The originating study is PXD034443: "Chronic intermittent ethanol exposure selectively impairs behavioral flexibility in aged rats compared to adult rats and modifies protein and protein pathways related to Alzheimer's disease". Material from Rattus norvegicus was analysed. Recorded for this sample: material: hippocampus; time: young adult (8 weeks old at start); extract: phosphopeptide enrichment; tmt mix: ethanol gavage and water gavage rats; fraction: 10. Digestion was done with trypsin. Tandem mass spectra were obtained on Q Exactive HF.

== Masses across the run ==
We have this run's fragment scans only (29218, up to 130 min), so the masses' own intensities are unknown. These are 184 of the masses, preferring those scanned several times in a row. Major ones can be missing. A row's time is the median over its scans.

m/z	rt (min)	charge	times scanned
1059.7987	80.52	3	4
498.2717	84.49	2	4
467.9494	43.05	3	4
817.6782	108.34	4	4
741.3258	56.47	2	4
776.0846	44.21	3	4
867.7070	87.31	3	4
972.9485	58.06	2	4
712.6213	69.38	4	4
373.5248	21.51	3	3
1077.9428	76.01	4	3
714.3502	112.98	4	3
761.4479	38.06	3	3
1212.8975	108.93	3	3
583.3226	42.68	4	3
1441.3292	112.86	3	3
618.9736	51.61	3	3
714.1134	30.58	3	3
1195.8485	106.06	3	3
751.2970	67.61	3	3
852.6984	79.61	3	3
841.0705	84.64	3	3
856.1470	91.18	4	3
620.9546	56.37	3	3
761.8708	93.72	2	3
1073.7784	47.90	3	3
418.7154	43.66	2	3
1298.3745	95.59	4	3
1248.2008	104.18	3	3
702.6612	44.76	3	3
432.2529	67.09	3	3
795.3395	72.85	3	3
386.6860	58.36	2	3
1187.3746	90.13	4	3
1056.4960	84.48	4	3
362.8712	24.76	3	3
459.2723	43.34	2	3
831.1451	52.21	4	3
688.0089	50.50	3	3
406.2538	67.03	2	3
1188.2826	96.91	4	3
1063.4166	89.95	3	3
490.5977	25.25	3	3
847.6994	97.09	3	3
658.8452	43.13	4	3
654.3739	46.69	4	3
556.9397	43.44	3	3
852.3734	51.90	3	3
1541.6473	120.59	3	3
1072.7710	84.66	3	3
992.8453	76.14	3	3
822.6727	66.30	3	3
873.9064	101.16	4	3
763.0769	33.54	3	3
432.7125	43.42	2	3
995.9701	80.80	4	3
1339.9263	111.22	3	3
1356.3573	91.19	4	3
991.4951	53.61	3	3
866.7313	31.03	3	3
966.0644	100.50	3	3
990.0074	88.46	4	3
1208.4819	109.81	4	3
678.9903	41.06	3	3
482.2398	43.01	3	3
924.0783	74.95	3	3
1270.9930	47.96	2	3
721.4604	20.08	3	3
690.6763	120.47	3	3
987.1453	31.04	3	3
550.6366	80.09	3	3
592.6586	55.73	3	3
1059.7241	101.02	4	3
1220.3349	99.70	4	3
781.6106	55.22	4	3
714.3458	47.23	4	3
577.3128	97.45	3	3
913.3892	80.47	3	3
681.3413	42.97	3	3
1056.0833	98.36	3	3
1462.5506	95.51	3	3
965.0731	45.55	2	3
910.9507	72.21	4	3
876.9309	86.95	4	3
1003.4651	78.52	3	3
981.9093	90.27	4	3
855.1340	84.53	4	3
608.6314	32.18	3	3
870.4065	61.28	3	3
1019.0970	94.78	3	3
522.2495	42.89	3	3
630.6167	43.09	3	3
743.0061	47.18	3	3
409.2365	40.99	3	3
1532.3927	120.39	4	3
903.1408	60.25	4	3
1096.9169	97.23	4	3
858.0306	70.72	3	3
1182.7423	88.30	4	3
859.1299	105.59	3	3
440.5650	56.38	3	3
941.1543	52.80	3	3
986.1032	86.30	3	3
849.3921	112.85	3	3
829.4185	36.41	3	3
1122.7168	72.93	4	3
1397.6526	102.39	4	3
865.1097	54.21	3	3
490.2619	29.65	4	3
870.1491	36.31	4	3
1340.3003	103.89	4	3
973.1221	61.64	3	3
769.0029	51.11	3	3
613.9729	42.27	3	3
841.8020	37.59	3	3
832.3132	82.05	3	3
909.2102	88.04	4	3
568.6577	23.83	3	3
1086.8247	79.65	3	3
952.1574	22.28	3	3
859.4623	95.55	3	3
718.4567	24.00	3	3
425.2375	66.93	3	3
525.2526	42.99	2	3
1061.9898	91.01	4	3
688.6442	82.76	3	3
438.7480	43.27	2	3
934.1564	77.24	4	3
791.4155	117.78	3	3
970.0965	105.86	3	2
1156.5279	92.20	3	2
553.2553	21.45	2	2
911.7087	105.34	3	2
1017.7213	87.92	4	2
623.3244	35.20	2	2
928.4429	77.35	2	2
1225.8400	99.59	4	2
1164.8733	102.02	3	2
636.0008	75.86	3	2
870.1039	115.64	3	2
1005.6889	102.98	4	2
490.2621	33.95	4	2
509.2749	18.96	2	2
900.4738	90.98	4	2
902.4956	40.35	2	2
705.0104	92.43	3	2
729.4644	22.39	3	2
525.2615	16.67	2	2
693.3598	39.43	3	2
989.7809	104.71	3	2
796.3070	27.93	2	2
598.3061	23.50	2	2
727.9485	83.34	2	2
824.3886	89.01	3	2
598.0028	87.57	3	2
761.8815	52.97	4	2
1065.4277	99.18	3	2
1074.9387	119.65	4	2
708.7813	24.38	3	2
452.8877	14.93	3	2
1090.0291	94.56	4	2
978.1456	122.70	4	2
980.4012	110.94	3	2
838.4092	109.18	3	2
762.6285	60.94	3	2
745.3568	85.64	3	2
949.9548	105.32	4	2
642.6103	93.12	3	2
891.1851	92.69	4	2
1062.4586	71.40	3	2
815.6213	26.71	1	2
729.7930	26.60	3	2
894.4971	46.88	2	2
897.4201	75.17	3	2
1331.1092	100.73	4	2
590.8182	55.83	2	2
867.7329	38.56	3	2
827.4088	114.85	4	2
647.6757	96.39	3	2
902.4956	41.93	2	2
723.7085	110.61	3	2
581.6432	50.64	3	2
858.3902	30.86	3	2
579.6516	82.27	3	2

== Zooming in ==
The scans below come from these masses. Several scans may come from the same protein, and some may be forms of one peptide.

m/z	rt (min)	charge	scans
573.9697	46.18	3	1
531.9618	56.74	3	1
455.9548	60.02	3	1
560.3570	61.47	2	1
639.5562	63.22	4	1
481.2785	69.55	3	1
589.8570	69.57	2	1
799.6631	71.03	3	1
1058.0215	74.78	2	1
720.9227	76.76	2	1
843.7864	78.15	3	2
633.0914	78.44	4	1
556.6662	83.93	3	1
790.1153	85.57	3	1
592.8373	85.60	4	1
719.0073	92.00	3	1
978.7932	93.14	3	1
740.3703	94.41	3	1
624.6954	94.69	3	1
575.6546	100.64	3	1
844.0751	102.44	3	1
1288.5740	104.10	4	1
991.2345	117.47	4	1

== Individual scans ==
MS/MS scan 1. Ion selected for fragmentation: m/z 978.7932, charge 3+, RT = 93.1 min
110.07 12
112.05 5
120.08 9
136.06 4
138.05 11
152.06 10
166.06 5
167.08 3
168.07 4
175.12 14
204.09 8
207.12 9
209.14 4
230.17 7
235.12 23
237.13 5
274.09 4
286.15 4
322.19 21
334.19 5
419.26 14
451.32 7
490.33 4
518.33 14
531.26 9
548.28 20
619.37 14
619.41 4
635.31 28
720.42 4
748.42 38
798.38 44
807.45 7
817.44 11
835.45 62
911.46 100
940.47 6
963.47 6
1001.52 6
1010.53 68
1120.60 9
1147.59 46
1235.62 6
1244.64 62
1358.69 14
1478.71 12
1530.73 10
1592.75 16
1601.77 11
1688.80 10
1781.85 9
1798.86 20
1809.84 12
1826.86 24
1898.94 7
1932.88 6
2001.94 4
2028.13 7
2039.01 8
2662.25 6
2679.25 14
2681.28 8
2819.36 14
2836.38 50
Match: (+304.21)-NVTESPS(+79.97)FSAGDNPHVLYSPEFR
Match confidence: 90%
Other contenders: none close
Source protein: Myelin-associated glycoprotein (Mag, P07722)
Interpreted peaks: [(110.07, "imm H"), (120.08, "imm F"), (175.12, "y(1)"), (207.12, "int PH-CO"), (209.14, "int HV-CO"), (235.12, "int PH"), (237.13, "int HV"), (322.19, "y(2)"), (334.19, "int PHV"), (419.26, "b(1)"), (490.33, "a(2)"), (518.33, "b(2)"), (531.26, "y(4)-NH3"), (548.28, "y(4)"), (619.37, "b(3)"), (635.31, "y(5)"), (720.42, "a(4)"), (748.42, "b(4)"), (798.38, "y(6)"), (807.45, "a(5)"), (817.44, "b(5)-H2O"), (835.45, "b(5)"), (911.46, "y(7)"), (963.47, "b(16)-H3PO4 2+"), (1001.52, "b(7)-H3PO4"), (1010.53, "y(8)"), (1147.59, "y(9)"), (1235.62, "b(9)-H3PO4"), (1244.64, "y(10)"), (1358.69, "y(11)"), (1478.71, "b(12)-H3PO4"), (1530.73, "y(13)"), (1592.75, "b(13)-H3PO4"), (1601.77, "y(14)"), (1688.80, "y(15)"), (1826.86, "b(15)-H3PO4"), (2001.94, "y(18)-H3PO4"), (2039.01, "b(17)-H3PO4"), (2662.25, "b(22)-H3PO4")]

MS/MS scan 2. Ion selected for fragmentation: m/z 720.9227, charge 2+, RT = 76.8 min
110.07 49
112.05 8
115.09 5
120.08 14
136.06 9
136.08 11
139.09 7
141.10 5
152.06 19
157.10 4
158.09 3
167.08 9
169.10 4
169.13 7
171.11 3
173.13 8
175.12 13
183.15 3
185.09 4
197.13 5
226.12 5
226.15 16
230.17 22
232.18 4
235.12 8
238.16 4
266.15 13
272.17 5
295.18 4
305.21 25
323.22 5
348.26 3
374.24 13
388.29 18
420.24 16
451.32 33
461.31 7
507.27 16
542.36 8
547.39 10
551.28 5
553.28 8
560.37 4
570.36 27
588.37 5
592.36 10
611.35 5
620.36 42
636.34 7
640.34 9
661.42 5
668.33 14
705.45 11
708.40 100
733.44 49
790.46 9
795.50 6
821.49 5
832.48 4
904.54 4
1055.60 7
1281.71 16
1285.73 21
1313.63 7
Match: (+304.21)-DSLIPC(+57.02)K(+304.21)
Match confidence: 99%
Other contenders: none close
Source protein: MAGUK p55 subfamily member 2 (Mpp2, D3ZAA9)
Interpreted peaks: [(305.21, "cleaved tag"), (420.24, "b(1)"), (451.32, "y(1)"), (507.27, "b(2)"), (592.36, "a(3)"), (611.35, "y(2)"), (620.36, "b(3)"), (705.45, "a(4)"), (708.40, "y(3)"), (733.44, "b(4)"), (821.49, "y(4)")]

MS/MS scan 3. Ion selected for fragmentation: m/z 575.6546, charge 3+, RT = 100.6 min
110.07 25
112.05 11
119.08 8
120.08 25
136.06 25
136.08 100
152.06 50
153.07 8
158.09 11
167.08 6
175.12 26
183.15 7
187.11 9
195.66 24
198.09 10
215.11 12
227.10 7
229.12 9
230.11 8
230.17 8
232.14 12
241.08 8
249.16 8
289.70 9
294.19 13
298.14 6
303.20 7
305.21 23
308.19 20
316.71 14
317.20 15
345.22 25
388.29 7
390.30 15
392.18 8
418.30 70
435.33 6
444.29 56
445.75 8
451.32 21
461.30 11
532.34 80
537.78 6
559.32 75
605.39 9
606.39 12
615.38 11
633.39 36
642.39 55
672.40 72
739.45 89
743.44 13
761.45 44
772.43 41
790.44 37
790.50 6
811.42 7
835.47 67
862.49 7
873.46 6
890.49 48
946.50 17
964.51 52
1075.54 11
Match: (+304.21)-INTQEYLDVLGR
Match confidence: 99%
Other contenders: none close
Source protein: Voltage-dependent calcium channel subunit alpha-2/delta-1 (Cacna2d1, P54290) (or a close relative)
Interpreted peaks: [(136.08, "imm Y"), (158.09, "y(1)-NH3"), (175.12, "y(1)"), (215.11, "y(2)-NH3"), (229.12, "int LD"), (230.11, "int TQ"), (232.14, "y(2)"), (305.21, "cleaved tag"), (345.22, "y(3)"), (390.30, "a(1)"), (392.18, "int YLD"), (418.30, "b(1)"), (444.29, "y(4)"), (532.34, "b(2)"), (537.78, "y(9)-H2O 2+"), (559.32, "y(5)"), (605.39, "a(3)"), (615.38, "b(3)-H2O"), (633.39, "b(3)"), (672.40, "y(6)"), (743.44, "b(4)-H2O"), (761.45, "b(4)"), (835.47, "y(7)"), (862.49, "a(5)"), (873.46, "b(5)-NH3"), (890.49, "b(5)"), (946.50, "y(8)-H2O"), (964.51, "y(8)"), (1075.54, "y(9)-NH3")]

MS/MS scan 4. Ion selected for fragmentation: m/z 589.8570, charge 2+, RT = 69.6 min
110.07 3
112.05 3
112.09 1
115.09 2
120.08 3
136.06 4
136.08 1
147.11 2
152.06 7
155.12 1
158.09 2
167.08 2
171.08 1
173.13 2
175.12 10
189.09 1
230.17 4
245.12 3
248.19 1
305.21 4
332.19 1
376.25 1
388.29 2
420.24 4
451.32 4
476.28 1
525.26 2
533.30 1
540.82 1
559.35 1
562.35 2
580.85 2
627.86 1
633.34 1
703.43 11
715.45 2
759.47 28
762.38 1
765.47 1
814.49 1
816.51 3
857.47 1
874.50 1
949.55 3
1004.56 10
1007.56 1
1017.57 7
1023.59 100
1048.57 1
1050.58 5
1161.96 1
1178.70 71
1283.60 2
Match: (+304.21)-DGLILTSR
Match confidence: 90%
Other contenders: none close
Source protein: Parkinson disease protein 7 homolog (Park7, O88767)
Interpreted peaks: [(112.09, "imm R-NH3"), (158.09, "y(1)-NH3"), (175.12, "y(1)"), (245.12, "y(2)-NH3"), (305.21, "cleaved tag"), (420.24, "b(1)"), (476.28, "y(4)"), (562.35, "a(3)"), (580.85, "parent-H2O 2+"), (703.43, "b(4)"), (759.47, "y(7)"), (816.51, "b(5)"), (1178.70, "parent")]

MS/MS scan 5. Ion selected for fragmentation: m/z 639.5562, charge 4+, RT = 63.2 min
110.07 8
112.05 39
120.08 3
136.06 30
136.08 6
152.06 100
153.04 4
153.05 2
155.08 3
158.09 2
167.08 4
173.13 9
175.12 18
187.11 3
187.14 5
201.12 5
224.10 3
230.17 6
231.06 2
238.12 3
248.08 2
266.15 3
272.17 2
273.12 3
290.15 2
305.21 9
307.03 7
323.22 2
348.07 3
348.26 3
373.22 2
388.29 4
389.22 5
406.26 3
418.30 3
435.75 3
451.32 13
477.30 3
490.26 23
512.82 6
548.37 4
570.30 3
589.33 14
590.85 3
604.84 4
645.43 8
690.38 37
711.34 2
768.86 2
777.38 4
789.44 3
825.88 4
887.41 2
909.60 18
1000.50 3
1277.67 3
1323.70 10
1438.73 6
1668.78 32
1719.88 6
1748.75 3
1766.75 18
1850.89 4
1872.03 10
Match: (+304.21)-TAK(+304.21)DS(+79.97)DDDDDVTVTVDR
Match confidence: 99%
Other contenders: none close
Source protein: Syntaxin-1A (Stx1a, P32851)
Interpreted peaks: [(158.09, "y(1)-NH3"), (175.12, "y(1)"), (273.12, "y(2)-NH3"), (290.15, "y(2)"), (305.21, "cleaved tag"), (389.22, "y(3)"), (406.26, "b(1)"), (477.30, "b(2)"), (490.26, "y(4)"), (512.82, "b(4) 2+"), (589.33, "y(5)"), (604.84, "b(6)-H3PO4 2+"), (690.38, "y(6)"), (711.34, "b(7) 2+"), (768.86, "b(8) 2+"), (777.38, "b(9)-H3PO4 2+"), (789.44, "y(7)"), (909.60, "b(3)"), (1323.70, "b(7)-H3PO4"), (1438.73, "b(8)-H3PO4"), (1668.78, "b(10)-H3PO4"), (1748.75, "b(10)-H2O"), (1766.75, "b(10)")]

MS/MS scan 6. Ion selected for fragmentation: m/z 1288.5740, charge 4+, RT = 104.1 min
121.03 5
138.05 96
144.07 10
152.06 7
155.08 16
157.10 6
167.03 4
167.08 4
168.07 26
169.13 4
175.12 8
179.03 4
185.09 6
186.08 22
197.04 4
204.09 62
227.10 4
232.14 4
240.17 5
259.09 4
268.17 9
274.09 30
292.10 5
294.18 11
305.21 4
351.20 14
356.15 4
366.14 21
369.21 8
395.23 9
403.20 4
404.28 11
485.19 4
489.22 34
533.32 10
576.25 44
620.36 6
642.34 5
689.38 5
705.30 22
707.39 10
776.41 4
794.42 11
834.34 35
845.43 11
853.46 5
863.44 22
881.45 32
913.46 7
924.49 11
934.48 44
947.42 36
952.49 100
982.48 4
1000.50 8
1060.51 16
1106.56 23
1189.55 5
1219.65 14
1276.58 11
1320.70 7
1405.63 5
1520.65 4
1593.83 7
Match: unknown

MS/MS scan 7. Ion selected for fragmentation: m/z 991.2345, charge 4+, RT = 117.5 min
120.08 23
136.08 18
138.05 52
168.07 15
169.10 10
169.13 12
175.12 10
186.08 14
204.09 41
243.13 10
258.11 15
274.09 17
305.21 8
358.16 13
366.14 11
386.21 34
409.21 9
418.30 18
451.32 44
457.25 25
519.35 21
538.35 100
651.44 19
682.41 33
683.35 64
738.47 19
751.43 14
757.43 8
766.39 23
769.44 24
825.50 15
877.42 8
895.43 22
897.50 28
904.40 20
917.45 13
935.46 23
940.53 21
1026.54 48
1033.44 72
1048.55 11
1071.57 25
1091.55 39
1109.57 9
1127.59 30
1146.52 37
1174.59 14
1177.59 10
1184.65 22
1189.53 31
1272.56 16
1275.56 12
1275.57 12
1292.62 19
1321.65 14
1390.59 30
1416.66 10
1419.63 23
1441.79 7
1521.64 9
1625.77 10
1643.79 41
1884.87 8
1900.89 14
Match: (+304.21)-TT(+79.97)TSEELEDMLESGNPAIFASGIIMDSSISK(+304.21)
Match confidence: 30%
Other contenders: (+304.21)-TTT(+79.97)SEELEDMLESGNPAIFASGIIMDSSISK(+304.21) - 30%; (+304.21)-TTTS(+79.97)EELEDMLESGNPAIFASGIIMDSSISK(+304.21) - 30%; (+304.21)-T(+79.97)TTSEELEDMLESGNPAIFASGIIMDSSISK(+304.21) - 10%
Positional isomers that this scan does not fully resolve.
Source protein: Syntaxin-1A (Stx1a, P32851)
Interpreted peaks (first sequence): [(120.08, "imm F"), (305.21, "cleaved tag"), (358.16, "int LED"), (451.32, "y(1)"), (538.35, "y(2)"), (651.44, "y(3)"), (738.47, "y(4)"), (825.50, "y(5)"), (904.40, "b(5)"), (935.46, "b(6)-H3PO4"), (940.53, "y(6)"), (1033.44, "b(6)"), (1048.55, "b(7)-H3PO4"), (1071.57, "y(7)"), (1146.52, "b(7)"), (1177.59, "b(8)-H3PO4"), (1184.65, "y(8)"), (1275.57, "b(8)"), (1292.62, "b(9)-H3PO4"), (1390.59, "b(9)"), (1441.79, "y(11)"), (1521.64, "b(10)")]

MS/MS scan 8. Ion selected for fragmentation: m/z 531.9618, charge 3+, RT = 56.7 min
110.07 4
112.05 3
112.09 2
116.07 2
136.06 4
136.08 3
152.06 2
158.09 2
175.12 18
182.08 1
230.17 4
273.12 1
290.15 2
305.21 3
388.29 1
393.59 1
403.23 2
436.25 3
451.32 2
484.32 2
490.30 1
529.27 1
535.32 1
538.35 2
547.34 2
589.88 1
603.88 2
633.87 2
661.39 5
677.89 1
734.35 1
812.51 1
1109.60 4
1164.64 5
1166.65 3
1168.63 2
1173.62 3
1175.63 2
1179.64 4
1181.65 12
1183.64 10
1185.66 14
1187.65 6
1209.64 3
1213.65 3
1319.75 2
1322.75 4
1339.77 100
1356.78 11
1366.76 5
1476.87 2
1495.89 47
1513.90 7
Match: (+304.21)-MVK(+304.21)GS(+79.97)IDR
Match confidence: 90%
Other contenders: none close
Source protein: AP-3 complex subunit delta-1 (Ap3d1, F7F0K5)
Interpreted peaks: [(112.09, "imm R-NH3"), (158.09, "y(1)-NH3"), (175.12, "y(1)"), (273.12, "y(2)-NH3"), (290.15, "y(2)"), (305.21, "cleaved tag"), (403.23, "y(3)"), (436.25, "b(1)"), (484.32, "b(3) 2+"), (529.27, "y(5)-H3PO4"), (535.32, "b(2)"), (547.34, "b(5)-H3PO4 2+"), (603.88, "b(6)-H3PO4 2+"), (661.39, "b(7)-H3PO4 2+")]

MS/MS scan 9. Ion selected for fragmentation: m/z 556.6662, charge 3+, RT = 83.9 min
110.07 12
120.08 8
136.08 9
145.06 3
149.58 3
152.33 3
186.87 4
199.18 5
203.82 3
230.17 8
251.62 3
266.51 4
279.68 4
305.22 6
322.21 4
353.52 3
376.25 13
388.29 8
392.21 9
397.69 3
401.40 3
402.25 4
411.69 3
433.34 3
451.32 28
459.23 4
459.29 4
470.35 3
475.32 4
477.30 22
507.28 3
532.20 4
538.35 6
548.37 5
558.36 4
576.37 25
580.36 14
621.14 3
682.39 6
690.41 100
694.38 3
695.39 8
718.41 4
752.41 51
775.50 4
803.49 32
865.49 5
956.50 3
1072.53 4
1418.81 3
Match: (+304.21)-ATVNLLGDEK(+304.21)
Match confidence: 99%
Other contenders: none close
Source protein: Receptor expression-enhancing protein 5 (Reep5, B2RZ37)
Interpreted peaks: [(305.22, "cleaved tag"), (376.25, "b(1)"), (451.32, "y(1)"), (459.29, "b(2)-H2O"), (477.30, "b(2)"), (548.37, "a(3)"), (558.36, "b(3)-H2O"), (576.37, "b(3)"), (580.36, "y(2)"), (690.41, "b(4)"), (695.39, "y(3)"), (752.41, "y(4)"), (775.50, "a(5)"), (803.49, "b(5)"), (865.49, "y(5)")]

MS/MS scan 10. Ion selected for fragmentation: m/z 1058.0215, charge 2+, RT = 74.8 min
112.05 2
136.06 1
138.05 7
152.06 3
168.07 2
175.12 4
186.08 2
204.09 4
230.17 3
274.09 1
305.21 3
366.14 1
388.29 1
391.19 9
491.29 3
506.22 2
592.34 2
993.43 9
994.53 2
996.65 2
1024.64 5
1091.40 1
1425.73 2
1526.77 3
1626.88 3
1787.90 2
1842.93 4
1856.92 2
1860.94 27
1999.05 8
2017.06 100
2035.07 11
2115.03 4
Match: (+304.21)-WTK(+304.21)PSS(+79.97)FSDSER
Match confidence: 40%
Other contenders: (+304.21)-WTK(+304.21)PSSFS(+79.97)DSER - 30%; (+304.21)-WTK(+304.21)PS(+79.97)SFSDSER - 30%
Positional isomers that this scan does not fully resolve.
Source protein: LEM domain nuclear envelope protein 2 (Lemd2, A0ABK0LKT7)
Interpreted peaks (first sequence): [(175.12, "y(1)"), (305.21, "cleaved tag"), (391.19, "y(3)"), (491.29, "b(1)"), (506.22, "y(4)"), (592.34, "b(2)"), (993.43, "y(9)-H3PO4"), (996.65, "a(3)"), (1024.64, "b(3)"), (1091.40, "y(9)"), (1425.73, "y(10)-H3PO4"), (1526.77, "y(11)-H3PO4"), (1626.88, "b(9)-H3PO4"), (2115.03, "parent")]

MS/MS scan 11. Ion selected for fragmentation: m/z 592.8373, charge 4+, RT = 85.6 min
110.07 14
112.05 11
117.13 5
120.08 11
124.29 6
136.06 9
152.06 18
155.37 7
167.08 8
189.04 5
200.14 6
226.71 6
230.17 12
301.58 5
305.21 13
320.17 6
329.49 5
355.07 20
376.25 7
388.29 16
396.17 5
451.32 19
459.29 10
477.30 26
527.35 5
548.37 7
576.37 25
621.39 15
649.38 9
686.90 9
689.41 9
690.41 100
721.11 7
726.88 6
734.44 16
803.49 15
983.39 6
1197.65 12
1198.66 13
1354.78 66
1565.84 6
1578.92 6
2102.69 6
Compared with scan 9, this peptide measures about 700.34 Da heavier. The peaks in common include that scan's b(1), b(2), b(3), b(4) and b(5). Moved by the same mass: that scan's y(5) to 1565.84 (y(8) here).
Match: (+304.21)-ATVNLLGDEK(+304.21)K(+304.21)S(+79.97)T
Match confidence: 55%
Other contenders: (+304.21)-ATVNLLGDEK(+304.21)K(+304.21)ST(+79.97) - 40%
Positional isomers that this scan does not fully resolve.
Source protein: Receptor expression-enhancing protein 5 (Reep5, B2RZ37)
Interpreted peaks (first sequence): [(305.21, "cleaved tag"), (376.25, "b(1)"), (459.29, "b(2)-H2O"), (477.30, "b(2)"), (527.35, "y(4)-H3PO4 2+"), (548.37, "a(3)"), (576.37, "b(3)"), (621.39, "y(3)-H3PO4"), (649.38, "y(6)-H3PO4 2+"), (690.41, "b(4)"), (726.88, "y(7) 2+"), (734.44, "y(8)-H3PO4 2+"), (803.49, "b(5)"), (1354.78, "y(7)-H3PO4"), (1565.84, "y(8)")]

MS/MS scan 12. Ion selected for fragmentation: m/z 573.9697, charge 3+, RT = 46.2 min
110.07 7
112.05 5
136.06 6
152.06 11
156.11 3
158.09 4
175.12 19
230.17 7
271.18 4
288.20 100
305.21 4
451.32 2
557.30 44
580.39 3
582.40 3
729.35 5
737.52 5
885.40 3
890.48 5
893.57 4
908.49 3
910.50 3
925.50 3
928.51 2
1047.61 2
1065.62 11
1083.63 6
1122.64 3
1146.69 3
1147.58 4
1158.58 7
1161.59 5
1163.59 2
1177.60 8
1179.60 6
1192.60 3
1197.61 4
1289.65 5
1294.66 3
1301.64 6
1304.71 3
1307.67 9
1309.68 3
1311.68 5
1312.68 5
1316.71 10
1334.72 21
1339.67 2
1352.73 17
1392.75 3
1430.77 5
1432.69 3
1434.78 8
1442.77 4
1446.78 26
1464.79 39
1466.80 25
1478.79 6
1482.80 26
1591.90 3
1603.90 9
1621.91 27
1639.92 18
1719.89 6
Match: (+304.21)-K(+304.21)SS(+79.97)GDGPDLR
Match confidence: 75%
Other contenders: (+304.21)-K(+304.21)S(+79.97)SGDGPDLR - 20%
Positional isomers that this scan does not fully resolve.
Source protein: Nitric oxide synthase 1 (Nos1, P29476)
Interpreted peaks (first sequence): [(158.09, "y(1)-NH3"), (175.12, "y(1)"), (271.18, "y(2)-NH3"), (288.20, "y(2)"), (305.21, "cleaved tag"), (557.30, "y(5)"), (729.35, "y(7)"), (737.52, "b(1)"), (885.40, "y(9)-H3PO4"), (893.57, "b(3)-H3PO4"), (1065.62, "b(5)-H3PO4"), (1122.64, "b(6)-H3PO4"), (1163.59, "b(5)"), (1334.72, "b(8)-H3PO4"), (1432.69, "b(8)"), (1719.89, "parent")]

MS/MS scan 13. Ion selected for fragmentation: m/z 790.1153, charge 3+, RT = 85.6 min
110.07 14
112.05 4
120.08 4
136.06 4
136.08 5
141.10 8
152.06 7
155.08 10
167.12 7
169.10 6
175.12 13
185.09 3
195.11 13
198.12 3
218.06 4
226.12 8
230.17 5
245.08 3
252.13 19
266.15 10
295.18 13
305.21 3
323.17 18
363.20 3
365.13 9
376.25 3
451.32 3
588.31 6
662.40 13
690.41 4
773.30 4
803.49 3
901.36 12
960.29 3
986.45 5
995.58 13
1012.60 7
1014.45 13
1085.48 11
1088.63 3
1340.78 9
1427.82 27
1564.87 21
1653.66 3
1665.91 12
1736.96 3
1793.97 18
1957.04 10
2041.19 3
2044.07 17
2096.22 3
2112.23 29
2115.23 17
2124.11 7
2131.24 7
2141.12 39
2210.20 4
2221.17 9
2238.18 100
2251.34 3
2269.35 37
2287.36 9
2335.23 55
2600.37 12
Relative to scan 9, the neutral mass is about 700.35 Da heavier. Shared peaks include scan 9's b(1), b(4) and b(5).
Match: (+304.21)-ATVNLLGDEK(+304.21)K(+304.21)S(+79.97)T
Match confidence: 90%
Other contenders: none close
Source protein: Receptor expression-enhancing protein 5 (Reep5, B2RZ37)
Interpreted peaks: [(305.21, "cleaved tag"), (376.25, "b(1)"), (690.41, "b(4)"), (803.49, "b(5)"), (1088.63, "b(8)")]

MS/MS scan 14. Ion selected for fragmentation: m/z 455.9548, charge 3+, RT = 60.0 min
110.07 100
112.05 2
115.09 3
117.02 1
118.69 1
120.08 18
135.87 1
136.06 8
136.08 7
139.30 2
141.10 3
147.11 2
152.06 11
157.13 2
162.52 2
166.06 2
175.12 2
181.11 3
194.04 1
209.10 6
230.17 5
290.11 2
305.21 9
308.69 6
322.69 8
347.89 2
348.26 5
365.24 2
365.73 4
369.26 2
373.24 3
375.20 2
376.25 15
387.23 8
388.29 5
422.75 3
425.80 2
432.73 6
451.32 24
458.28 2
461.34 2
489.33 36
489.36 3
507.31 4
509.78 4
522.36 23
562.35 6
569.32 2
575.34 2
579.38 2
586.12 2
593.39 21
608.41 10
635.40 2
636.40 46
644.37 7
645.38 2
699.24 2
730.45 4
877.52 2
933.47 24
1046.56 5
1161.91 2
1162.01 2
Match: (+304.21)-ALFHAAK(+304.21)
Match confidence: 99%
Other contenders: none close
Source protein: Gamma-soluble NSF attachment protein (Napg, A6IXL2)
Interpreted peaks: [(110.07, "imm H"), (120.08, "imm F"), (181.11, "int HA-CO"), (209.10, "int HA"), (305.21, "cleaved tag"), (348.26, "a(1)"), (365.73, "y(4) 2+"), (376.25, "b(1)"), (387.23, "b(4) 2+"), (422.75, "b(5) 2+"), (451.32, "y(1)"), (458.28, "b(6) 2+"), (461.34, "a(2)"), (489.33, "b(2)"), (522.36, "y(2)"), (593.39, "y(3)"), (608.41, "a(3)"), (636.40, "b(3)"), (730.45, "y(4)"), (877.52, "y(5)")]

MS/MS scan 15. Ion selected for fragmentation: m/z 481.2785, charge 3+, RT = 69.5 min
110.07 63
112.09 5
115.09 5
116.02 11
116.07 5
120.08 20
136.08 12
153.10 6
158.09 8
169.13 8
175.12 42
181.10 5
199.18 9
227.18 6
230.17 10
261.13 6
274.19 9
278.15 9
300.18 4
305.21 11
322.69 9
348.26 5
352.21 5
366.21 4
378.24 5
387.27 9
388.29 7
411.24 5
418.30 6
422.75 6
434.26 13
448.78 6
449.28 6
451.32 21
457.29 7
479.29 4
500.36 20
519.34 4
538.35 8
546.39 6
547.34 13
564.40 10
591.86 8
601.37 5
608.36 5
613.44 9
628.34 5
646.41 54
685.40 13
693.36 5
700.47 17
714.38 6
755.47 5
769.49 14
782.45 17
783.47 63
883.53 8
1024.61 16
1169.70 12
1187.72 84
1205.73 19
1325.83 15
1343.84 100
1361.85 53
Match: (+304.21)-RNS(+79.97)SLLLVR
Match confidence: 99%
Other contenders: none close
Source protein: Vacuolar protein sorting 13 homolog D (Vps13d, A0A8I6GHP9)
Interpreted peaks: [(112.09, "imm R-NH3"), (158.09, "y(1)-NH3"), (175.12, "y(1)"), (274.19, "y(2)"), (305.21, "cleaved tag"), (322.69, "b(3)-H3PO4 2+"), (366.21, "b(4)-H3PO4 2+"), (387.27, "y(3)"), (422.75, "b(5)-H3PO4 2+"), (479.29, "b(6)-H3PO4 2+"), (500.36, "y(4)"), (613.44, "y(5)"), (700.47, "y(6)"), (769.49, "y(7)-H3PO4"), (883.53, "y(8)-H3PO4")]

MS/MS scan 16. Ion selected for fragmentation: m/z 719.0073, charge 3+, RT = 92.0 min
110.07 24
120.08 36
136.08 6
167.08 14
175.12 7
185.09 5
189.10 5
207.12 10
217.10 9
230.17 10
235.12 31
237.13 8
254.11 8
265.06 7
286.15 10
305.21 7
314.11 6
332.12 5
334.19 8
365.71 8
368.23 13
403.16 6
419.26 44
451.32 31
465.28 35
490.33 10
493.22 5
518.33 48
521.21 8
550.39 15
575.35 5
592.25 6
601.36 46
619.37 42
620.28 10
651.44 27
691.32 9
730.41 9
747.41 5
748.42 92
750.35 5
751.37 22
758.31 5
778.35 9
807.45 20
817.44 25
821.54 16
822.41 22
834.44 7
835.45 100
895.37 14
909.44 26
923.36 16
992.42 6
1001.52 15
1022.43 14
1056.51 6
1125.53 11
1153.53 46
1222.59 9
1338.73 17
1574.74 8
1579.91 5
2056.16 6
Relative to scan 1, this peptide measures about 779.36 Da lighter. The peaks in common include scan 1's b(1), b(2), b(3), b(4) and b(5). Shifted by that mass: that scan's y(9) to 368.23 (y(3) here), y(10) to 465.28 (y(4) here), y(13) to 751.37 (y(7) here), y(14) to 822.41 (y(8) here), y(15) to 909.44 (y(9) here).
Match: (+304.21)-NVTESPS(+79.97)FSAGDNPHVL
Match confidence: 90%
Other contenders: (+304.21)-NVTES(+79.97)PSFSAGDNPHVL - 5%
Positional isomers that this scan does not fully resolve.
Source protein: Myelin-associated glycoprotein (Mag, P07722)
Interpreted peaks (first sequence): [(110.07, "imm H"), (120.08, "imm F"), (167.08, "int SP-H2O"), (185.09, "int SP"), (207.12, "int PH-CO"), (235.12, "int PH"), (237.13, "int HV"), (265.06, "int PS(+79.97)"), (305.21, "cleaved tag"), (334.19, "int PHV"), (368.23, "y(3)"), (419.26, "b(1)"), (465.28, "y(4)"), (490.33, "a(2)"), (518.33, "b(2)"), (601.36, "b(3)-H2O"), (619.37, "b(3)"), (730.41, "b(4)-H2O"), (748.42, "b(4)"), (751.37, "y(7)"), (807.45, "a(5)"), (817.44, "b(5)-H2O"), (822.41, "y(8)"), (835.45, "b(5)"), (909.44, "y(9)"), (1001.52, "b(7)-H3PO4"), (1056.51, "y(10)"), (1125.53, "y(11)-H3PO4"), (1222.59, "y(12)-H3PO4")]

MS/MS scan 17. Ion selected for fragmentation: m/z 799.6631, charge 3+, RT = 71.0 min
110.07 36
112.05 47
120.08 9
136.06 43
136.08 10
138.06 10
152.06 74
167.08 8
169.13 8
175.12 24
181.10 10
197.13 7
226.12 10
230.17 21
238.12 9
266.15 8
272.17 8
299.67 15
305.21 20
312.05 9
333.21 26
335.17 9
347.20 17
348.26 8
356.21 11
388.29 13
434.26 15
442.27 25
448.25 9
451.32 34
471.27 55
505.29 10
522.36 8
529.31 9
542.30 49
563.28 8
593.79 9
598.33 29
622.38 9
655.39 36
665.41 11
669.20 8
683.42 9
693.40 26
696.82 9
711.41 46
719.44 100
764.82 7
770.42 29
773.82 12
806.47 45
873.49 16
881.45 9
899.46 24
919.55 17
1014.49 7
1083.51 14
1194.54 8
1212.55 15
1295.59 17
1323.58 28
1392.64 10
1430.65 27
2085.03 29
Match: (+304.21)-HSS(+79.97)LPT(+79.97)ES(+79.97)DEDIAPAQR
Match confidence: 95%
Other contenders: none close
Source protein: AP-3 complex subunit delta-1 (Ap3d1, F7F0K5)
Interpreted peaks: [(110.07, "imm H"), (175.12, "y(1)"), (299.67, "b(3)-H3PO4 2+"), (305.21, "cleaved tag"), (356.21, "b(4)-H3PO4 2+"), (442.27, "b(1)"), (471.27, "y(4)"), (529.31, "b(2)"), (542.30, "y(5)"), (598.33, "b(3)-H3PO4"), (655.39, "y(6)"), (711.41, "b(4)-H3PO4"), (770.42, "y(7)"), (881.45, "y(8)-H2O"), (899.46, "y(8)"), (1014.49, "y(9)"), (1083.51, "y(10)-H3PO4"), (1212.55, "y(11)-H3PO4")]

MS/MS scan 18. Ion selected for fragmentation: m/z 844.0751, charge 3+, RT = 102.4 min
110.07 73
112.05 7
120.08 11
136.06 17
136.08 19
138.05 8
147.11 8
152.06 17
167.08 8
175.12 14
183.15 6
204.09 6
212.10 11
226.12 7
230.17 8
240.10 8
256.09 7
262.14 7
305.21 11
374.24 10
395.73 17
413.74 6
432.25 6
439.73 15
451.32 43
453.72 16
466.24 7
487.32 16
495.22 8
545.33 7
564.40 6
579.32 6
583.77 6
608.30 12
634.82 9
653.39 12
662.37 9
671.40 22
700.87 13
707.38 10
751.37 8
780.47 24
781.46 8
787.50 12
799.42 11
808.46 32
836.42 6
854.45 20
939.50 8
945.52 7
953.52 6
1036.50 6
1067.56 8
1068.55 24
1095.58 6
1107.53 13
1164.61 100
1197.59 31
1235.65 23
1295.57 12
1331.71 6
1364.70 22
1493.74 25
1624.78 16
Match: (+304.21)-S(+79.97)LPSHMEEAPNVFQLYQR
Match confidence: 98%
Other contenders: none close
Source protein: Vacuolar protein sorting 13 homolog D (Vps13d, A0A8I6GHP9)
Interpreted peaks: [(110.07, "imm H"), (120.08, "imm F"), (136.08, "imm Y"), (175.12, "y(1)"), (212.10, "int PN"), (305.21, "cleaved tag"), (453.72, "b(5) 2+"), (466.24, "y(3)"), (487.32, "b(2)-H3PO4"), (579.32, "y(4)"), (583.77, "b(7) 2+"), (634.82, "b(9)-H3PO4 2+"), (671.40, "b(4)-H3PO4"), (707.38, "y(5)"), (751.37, "b(4)-H2O"), (808.46, "b(5)-H3PO4"), (854.45, "y(6)"), (939.50, "b(6)-H3PO4"), (953.52, "y(7)"), (1067.56, "y(8)"), (1068.55, "b(7)-H3PO4"), (1164.61, "y(9)"), (1197.59, "b(8)-H3PO4"), (1235.65, "y(10)"), (1295.57, "b(8)"), (1364.70, "y(11)"), (1493.74, "y(12)"), (1624.78, "y(13)")]

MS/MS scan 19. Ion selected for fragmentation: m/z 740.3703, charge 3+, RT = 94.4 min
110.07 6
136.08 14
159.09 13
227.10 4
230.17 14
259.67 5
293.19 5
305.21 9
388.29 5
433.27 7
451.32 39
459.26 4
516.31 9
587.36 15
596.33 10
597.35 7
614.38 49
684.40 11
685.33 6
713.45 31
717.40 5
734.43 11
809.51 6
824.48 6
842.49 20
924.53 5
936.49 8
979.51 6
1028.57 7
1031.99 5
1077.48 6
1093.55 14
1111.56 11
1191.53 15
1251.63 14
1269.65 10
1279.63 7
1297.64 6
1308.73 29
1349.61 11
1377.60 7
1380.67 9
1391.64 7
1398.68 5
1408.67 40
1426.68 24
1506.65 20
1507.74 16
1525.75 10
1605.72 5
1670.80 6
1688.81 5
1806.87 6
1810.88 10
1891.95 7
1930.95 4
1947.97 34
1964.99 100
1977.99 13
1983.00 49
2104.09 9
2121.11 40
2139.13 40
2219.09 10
Match: (+304.21)-GRS(+79.97)FMNNWEVYK(+304.21)
Match confidence: 99%
Other contenders: none close
Source protein: ATP-dependent 6-phosphofructokinase, muscle type (Pfkm, P47858)
Interpreted peaks: [(136.08, "imm Y"), (159.09, "imm W"), (259.67, "b(2) 2+"), (305.21, "cleaved tag"), (451.32, "y(1)"), (587.36, "b(3)-H3PO4"), (614.38, "y(2)"), (685.33, "b(3)"), (713.45, "y(3)"), (734.43, "b(4)-H3PO4"), (824.48, "y(4)-H2O"), (842.49, "y(4)"), (979.51, "b(6)-H3PO4"), (1028.57, "y(5)"), (1077.48, "b(6)"), (1093.55, "b(7)-H3PO4"), (1191.53, "b(7)"), (1279.63, "b(8)-H3PO4"), (1349.61, "a(8)"), (1377.60, "b(8)"), (1408.67, "b(9)-H3PO4"), (1506.65, "b(9)"), (1507.74, "b(10)-H3PO4"), (1605.72, "b(10)"), (1670.80, "b(11)-H3PO4"), (2219.09, "parent")]

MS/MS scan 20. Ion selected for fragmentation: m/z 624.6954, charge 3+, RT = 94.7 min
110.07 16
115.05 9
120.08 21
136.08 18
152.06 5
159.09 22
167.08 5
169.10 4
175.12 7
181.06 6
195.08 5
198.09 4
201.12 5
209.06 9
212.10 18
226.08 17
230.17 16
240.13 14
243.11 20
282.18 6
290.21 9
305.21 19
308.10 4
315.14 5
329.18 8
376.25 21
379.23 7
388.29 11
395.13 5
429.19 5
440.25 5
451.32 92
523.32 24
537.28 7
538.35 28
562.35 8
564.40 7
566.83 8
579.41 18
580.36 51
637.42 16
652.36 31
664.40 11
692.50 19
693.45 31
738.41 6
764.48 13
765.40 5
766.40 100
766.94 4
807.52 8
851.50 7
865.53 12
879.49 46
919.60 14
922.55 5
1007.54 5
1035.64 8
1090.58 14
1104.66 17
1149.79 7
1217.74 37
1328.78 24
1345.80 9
Match: (+304.21)-AFENLQTAIEK(+304.21)
Match confidence: 99%
Other contenders: none close
Source protein: a variant or close relative of MAGUK p55 subfamily member 2 (Mpp2, D3ZAA9)
Interpreted peaks: [(120.08, "imm F"), (305.21, "cleaved tag"), (376.25, "b(1)"), (451.32, "y(1)"), (523.32, "b(2)"), (562.35, "y(2)-H2O"), (580.36, "y(2)"), (652.36, "b(3)"), (693.45, "y(3)"), (738.41, "a(4)"), (764.48, "y(4)"), (766.40, "b(4)"), (851.50, "a(5)"), (865.53, "y(5)"), (879.49, "b(5)"), (1007.54, "b(6)"), (1090.58, "b(7)-H2O")]

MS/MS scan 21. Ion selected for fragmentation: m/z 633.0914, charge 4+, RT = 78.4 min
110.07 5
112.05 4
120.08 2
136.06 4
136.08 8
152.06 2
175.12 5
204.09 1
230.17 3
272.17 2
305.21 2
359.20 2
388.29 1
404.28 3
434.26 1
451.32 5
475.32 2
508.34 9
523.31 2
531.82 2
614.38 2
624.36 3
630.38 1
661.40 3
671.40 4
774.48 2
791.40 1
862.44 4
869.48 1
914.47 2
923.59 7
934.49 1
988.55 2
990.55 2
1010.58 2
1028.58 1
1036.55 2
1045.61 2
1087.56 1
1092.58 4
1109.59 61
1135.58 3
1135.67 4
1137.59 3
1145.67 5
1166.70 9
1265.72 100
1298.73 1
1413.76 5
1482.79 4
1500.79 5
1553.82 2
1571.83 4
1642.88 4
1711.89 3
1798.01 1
Match: (+304.21)-WK(+304.21)PDYDSAASEYGK(+304.21)
Match confidence: 99%
Other contenders: none close
Source protein: Gamma-soluble NSF attachment protein (Napg, A6IXL2)
Interpreted peaks: [(136.08, "imm Y"), (305.21, "cleaved tag"), (451.32, "y(1)"), (508.34, "y(2)"), (671.40, "y(3)"), (923.59, "b(2)"), (1135.67, "b(4)"), (1298.73, "b(5)"), (1413.76, "b(6)"), (1482.79, "b(7)-H2O"), (1500.79, "b(7)"), (1553.82, "b(8)-H2O"), (1571.83, "b(8)"), (1642.88, "b(9)"), (1711.89, "b(10)-H2O")]

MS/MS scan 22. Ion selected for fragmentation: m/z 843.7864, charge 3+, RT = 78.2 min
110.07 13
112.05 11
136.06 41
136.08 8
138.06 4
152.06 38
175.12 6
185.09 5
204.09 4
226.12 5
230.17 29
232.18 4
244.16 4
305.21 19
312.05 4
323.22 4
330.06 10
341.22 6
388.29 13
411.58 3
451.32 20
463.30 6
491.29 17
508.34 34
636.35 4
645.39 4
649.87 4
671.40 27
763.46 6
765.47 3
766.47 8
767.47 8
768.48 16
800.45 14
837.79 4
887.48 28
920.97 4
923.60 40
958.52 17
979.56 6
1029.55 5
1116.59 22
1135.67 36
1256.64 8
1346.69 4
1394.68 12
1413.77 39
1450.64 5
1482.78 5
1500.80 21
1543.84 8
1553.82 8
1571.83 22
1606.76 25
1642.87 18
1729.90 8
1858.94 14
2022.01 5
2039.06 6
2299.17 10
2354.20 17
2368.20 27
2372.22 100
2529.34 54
Same neutral mass as scan 21, at another charge and at about the same time. The peaks in common include scan 21's b(4), b(6), b(7), b(8), b(9), y(1), y(2) and y(3).
Match: (+304.21)-WK(+304.21)PDYDSAASEYGK(+304.21)
Match confidence: 99%
Other contenders: none close
Source protein: Gamma-soluble NSF attachment protein (Napg, A6IXL2)
Interpreted peaks: [(136.08, "imm Y"), (305.21, "cleaved tag"), (451.32, "y(1)"), (463.30, "a(1)"), (491.29, "b(1)"), (508.34, "y(2)"), (645.39, "int K(+304.21)PD"), (649.87, "b(5) 2+"), (671.40, "y(3)"), (800.45, "y(4)"), (837.79, "parent-H2O 3+"), (887.48, "y(5)"), (920.97, "b(11)-H2O 2+"), (923.60, "b(2)"), (958.52, "y(6)"), (1029.55, "y(7)"), (1116.59, "y(8)"), (1135.67, "b(4)"), (1394.68, "y(10)"), (1413.77, "b(6)"), (1482.78, "b(7)-H2O"), (1500.80, "b(7)"), (1543.84, "a(8)"), (1553.82, "b(8)-H2O"), (1571.83, "b(8)"), (1606.76, "y(12)"), (1642.87, "b(9)"), (1729.90, "b(10)"), (1858.94, "b(11)"), (2022.01, "b(12)"), (2039.06, "y(13)"), (2529.34, "parent")]

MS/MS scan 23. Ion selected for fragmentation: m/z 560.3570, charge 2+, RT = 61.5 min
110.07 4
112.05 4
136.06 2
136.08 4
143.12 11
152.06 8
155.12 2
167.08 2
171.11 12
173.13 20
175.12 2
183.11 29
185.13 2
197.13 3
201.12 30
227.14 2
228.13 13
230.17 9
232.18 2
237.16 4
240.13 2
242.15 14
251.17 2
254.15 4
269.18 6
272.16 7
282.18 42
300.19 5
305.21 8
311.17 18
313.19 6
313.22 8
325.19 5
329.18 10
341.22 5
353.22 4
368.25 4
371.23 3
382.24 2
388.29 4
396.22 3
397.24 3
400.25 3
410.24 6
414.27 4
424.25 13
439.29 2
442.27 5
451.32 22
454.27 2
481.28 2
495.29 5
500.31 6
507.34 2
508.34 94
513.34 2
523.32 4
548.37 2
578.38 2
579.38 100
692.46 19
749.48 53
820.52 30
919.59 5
Match: VTVAGLAGK(+304.21)
Match confidence: 99%
Other contenders: none close
Source protein: Parkinson disease protein 7 homolog (Park7, O88767)
Interpreted peaks: [(143.12, "int VA-CO"), (171.11, "int VA"), (173.13, "a(2)"), (183.11, "b(2)-H2O"), (185.13, "int LA"), (201.12, "b(2)"), (228.13, "int VAG"), (242.15, "int AGL"), (254.15, "int TVA-H2O"), (272.16, "int TVA"), (282.18, "b(3)-H2O"), (300.19, "b(3)"), (305.21, "cleaved tag"), (313.19, "int AGLA"), (329.18, "int TVAG"), (341.22, "int VAGL"), (353.22, "b(4)-H2O"), (371.23, "b(4)"), (410.24, "b(5)-H2O"), (451.32, "y(1)"), (508.34, "y(2)"), (523.32, "b(6)-H2O"), (579.38, "y(3)"), (692.46, "y(4)"), (749.48, "y(5)"), (820.52, "y(6)"), (919.59, "y(7)")]

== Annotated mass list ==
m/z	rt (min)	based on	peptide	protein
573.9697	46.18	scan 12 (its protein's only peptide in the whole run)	(+304.21)-K(+304.21)SS(+79.97)GDGPDLR (site uncertain)	Nos1 (rests on one peptide)
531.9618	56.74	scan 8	(+304.21)-MVK(+304.21)GS(+79.97)IDR	Ap3d1
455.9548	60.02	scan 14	(+304.21)-ALFHAAK(+304.21)	Napg
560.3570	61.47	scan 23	VTVAGLAGK(+304.21)	Park7
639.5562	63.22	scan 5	(+304.21)-TAK(+304.21)DS(+79.97)DDDDDVTVTVDR	Stx1a
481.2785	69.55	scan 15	(+304.21)-RNS(+79.97)SLLLVR	Vps13d
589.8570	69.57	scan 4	(+304.21)-DGLILTSR	Park7
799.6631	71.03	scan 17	(+304.21)-HSS(+79.97)LPT(+79.97)ES(+79.97)DEDIAPAQR	Ap3d1
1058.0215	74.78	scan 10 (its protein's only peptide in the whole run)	(+304.21)-WTK(+304.21)PSS(+79.97)FSDSER (site uncertain)	Lemd2 (rests on one peptide)
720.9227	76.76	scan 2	(+304.21)-DSLIPC(+57.02)K(+304.21)	Mpp2
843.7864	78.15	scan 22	(+304.21)-WK(+304.21)PDYDSAASEYGK(+304.21)	Napg
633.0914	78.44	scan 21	(+304.21)-WK(+304.21)PDYDSAASEYGK(+304.21)	Napg
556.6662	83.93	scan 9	(+304.21)-ATVNLLGDEK(+304.21)	Reep5
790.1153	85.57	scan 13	(+304.21)-ATVNLLGDEK(+304.21)K(+304.21)S(+79.97)T	Reep5
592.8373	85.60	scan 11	(+304.21)-ATVNLLGDEK(+304.21)K(+304.21)S(+79.97)T (site uncertain)	Reep5
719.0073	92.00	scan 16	(+304.21)-NVTESPS(+79.97)FSAGDNPHVL (site uncertain)	Mag
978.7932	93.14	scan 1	(+304.21)-NVTESPS(+79.97)FSAGDNPHVLYSPEFR	Mag
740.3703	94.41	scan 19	(+304.21)-GRS(+79.97)FMNNWEVYK(+304.21)	Pfkm
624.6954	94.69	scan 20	(+304.21)-AFENLQTAIEK(+304.21)	a variant or close relative of Mpp2
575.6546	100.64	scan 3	(+304.21)-INTQEYLDVLGR	Cacna2d1 (or a close relative)
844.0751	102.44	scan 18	(+304.21)-S(+79.97)LPSHMEEAPNVFQLYQR	Vps13d
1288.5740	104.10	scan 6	unassigned	-
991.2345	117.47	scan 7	(+304.21)-TT(+79.97)TSEELEDMLESGNPAIFASGIIMDSSISK(+304.21) (site uncertain)	Stx1a

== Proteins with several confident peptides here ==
- Scans 1 and 16: 2 peptides of Myelin-associated glycoprotein (Mag, P07722). These scans cover residues 541-563 of its 626 residues.
- Scans 2 and 20: 2 peptides of MAGUK p55 subfamily member 2 (Mpp2, D3ZAA9) or of its close relatives.
- Scans 4 and 23: 2 peptides of Parkinson disease protein 7 homolog (Park7, O88767). These scans cover residues 33-41 and 149-156 of its 189 residues.
- Scans 5 and 7: 2 peptides of Syntaxin-1A (Stx1a, P32851). These scans cover residues 10-26 and 159-189 of its 288 residues.
- Scans 8 and 17: 2 peptides of AP-3 complex subunit delta-1 (Ap3d1, F7F0K5). These scans cover residues 5-12 and 753-769 of its 1204 residues.
- Scans 9, 11 and 13: 2 peptides of Receptor expression-enhancing protein 5 (Reep5, B2RZ37). These scans cover residues 177-189 of its 189 residues.
- Scans 14, 21 and 22: 2 peptides of Gamma-soluble NSF attachment protein (Napg, A6IXL2). These scans cover residues 27-40 and 70-76 of its 312 residues.
- Scans 15 and 18: 2 peptides of Vacuolar protein sorting 13 homolog D (Vps13d, A0A8I6GHP9). These scans cover residues 544-552 and 1726-1743 of its 4390 residues.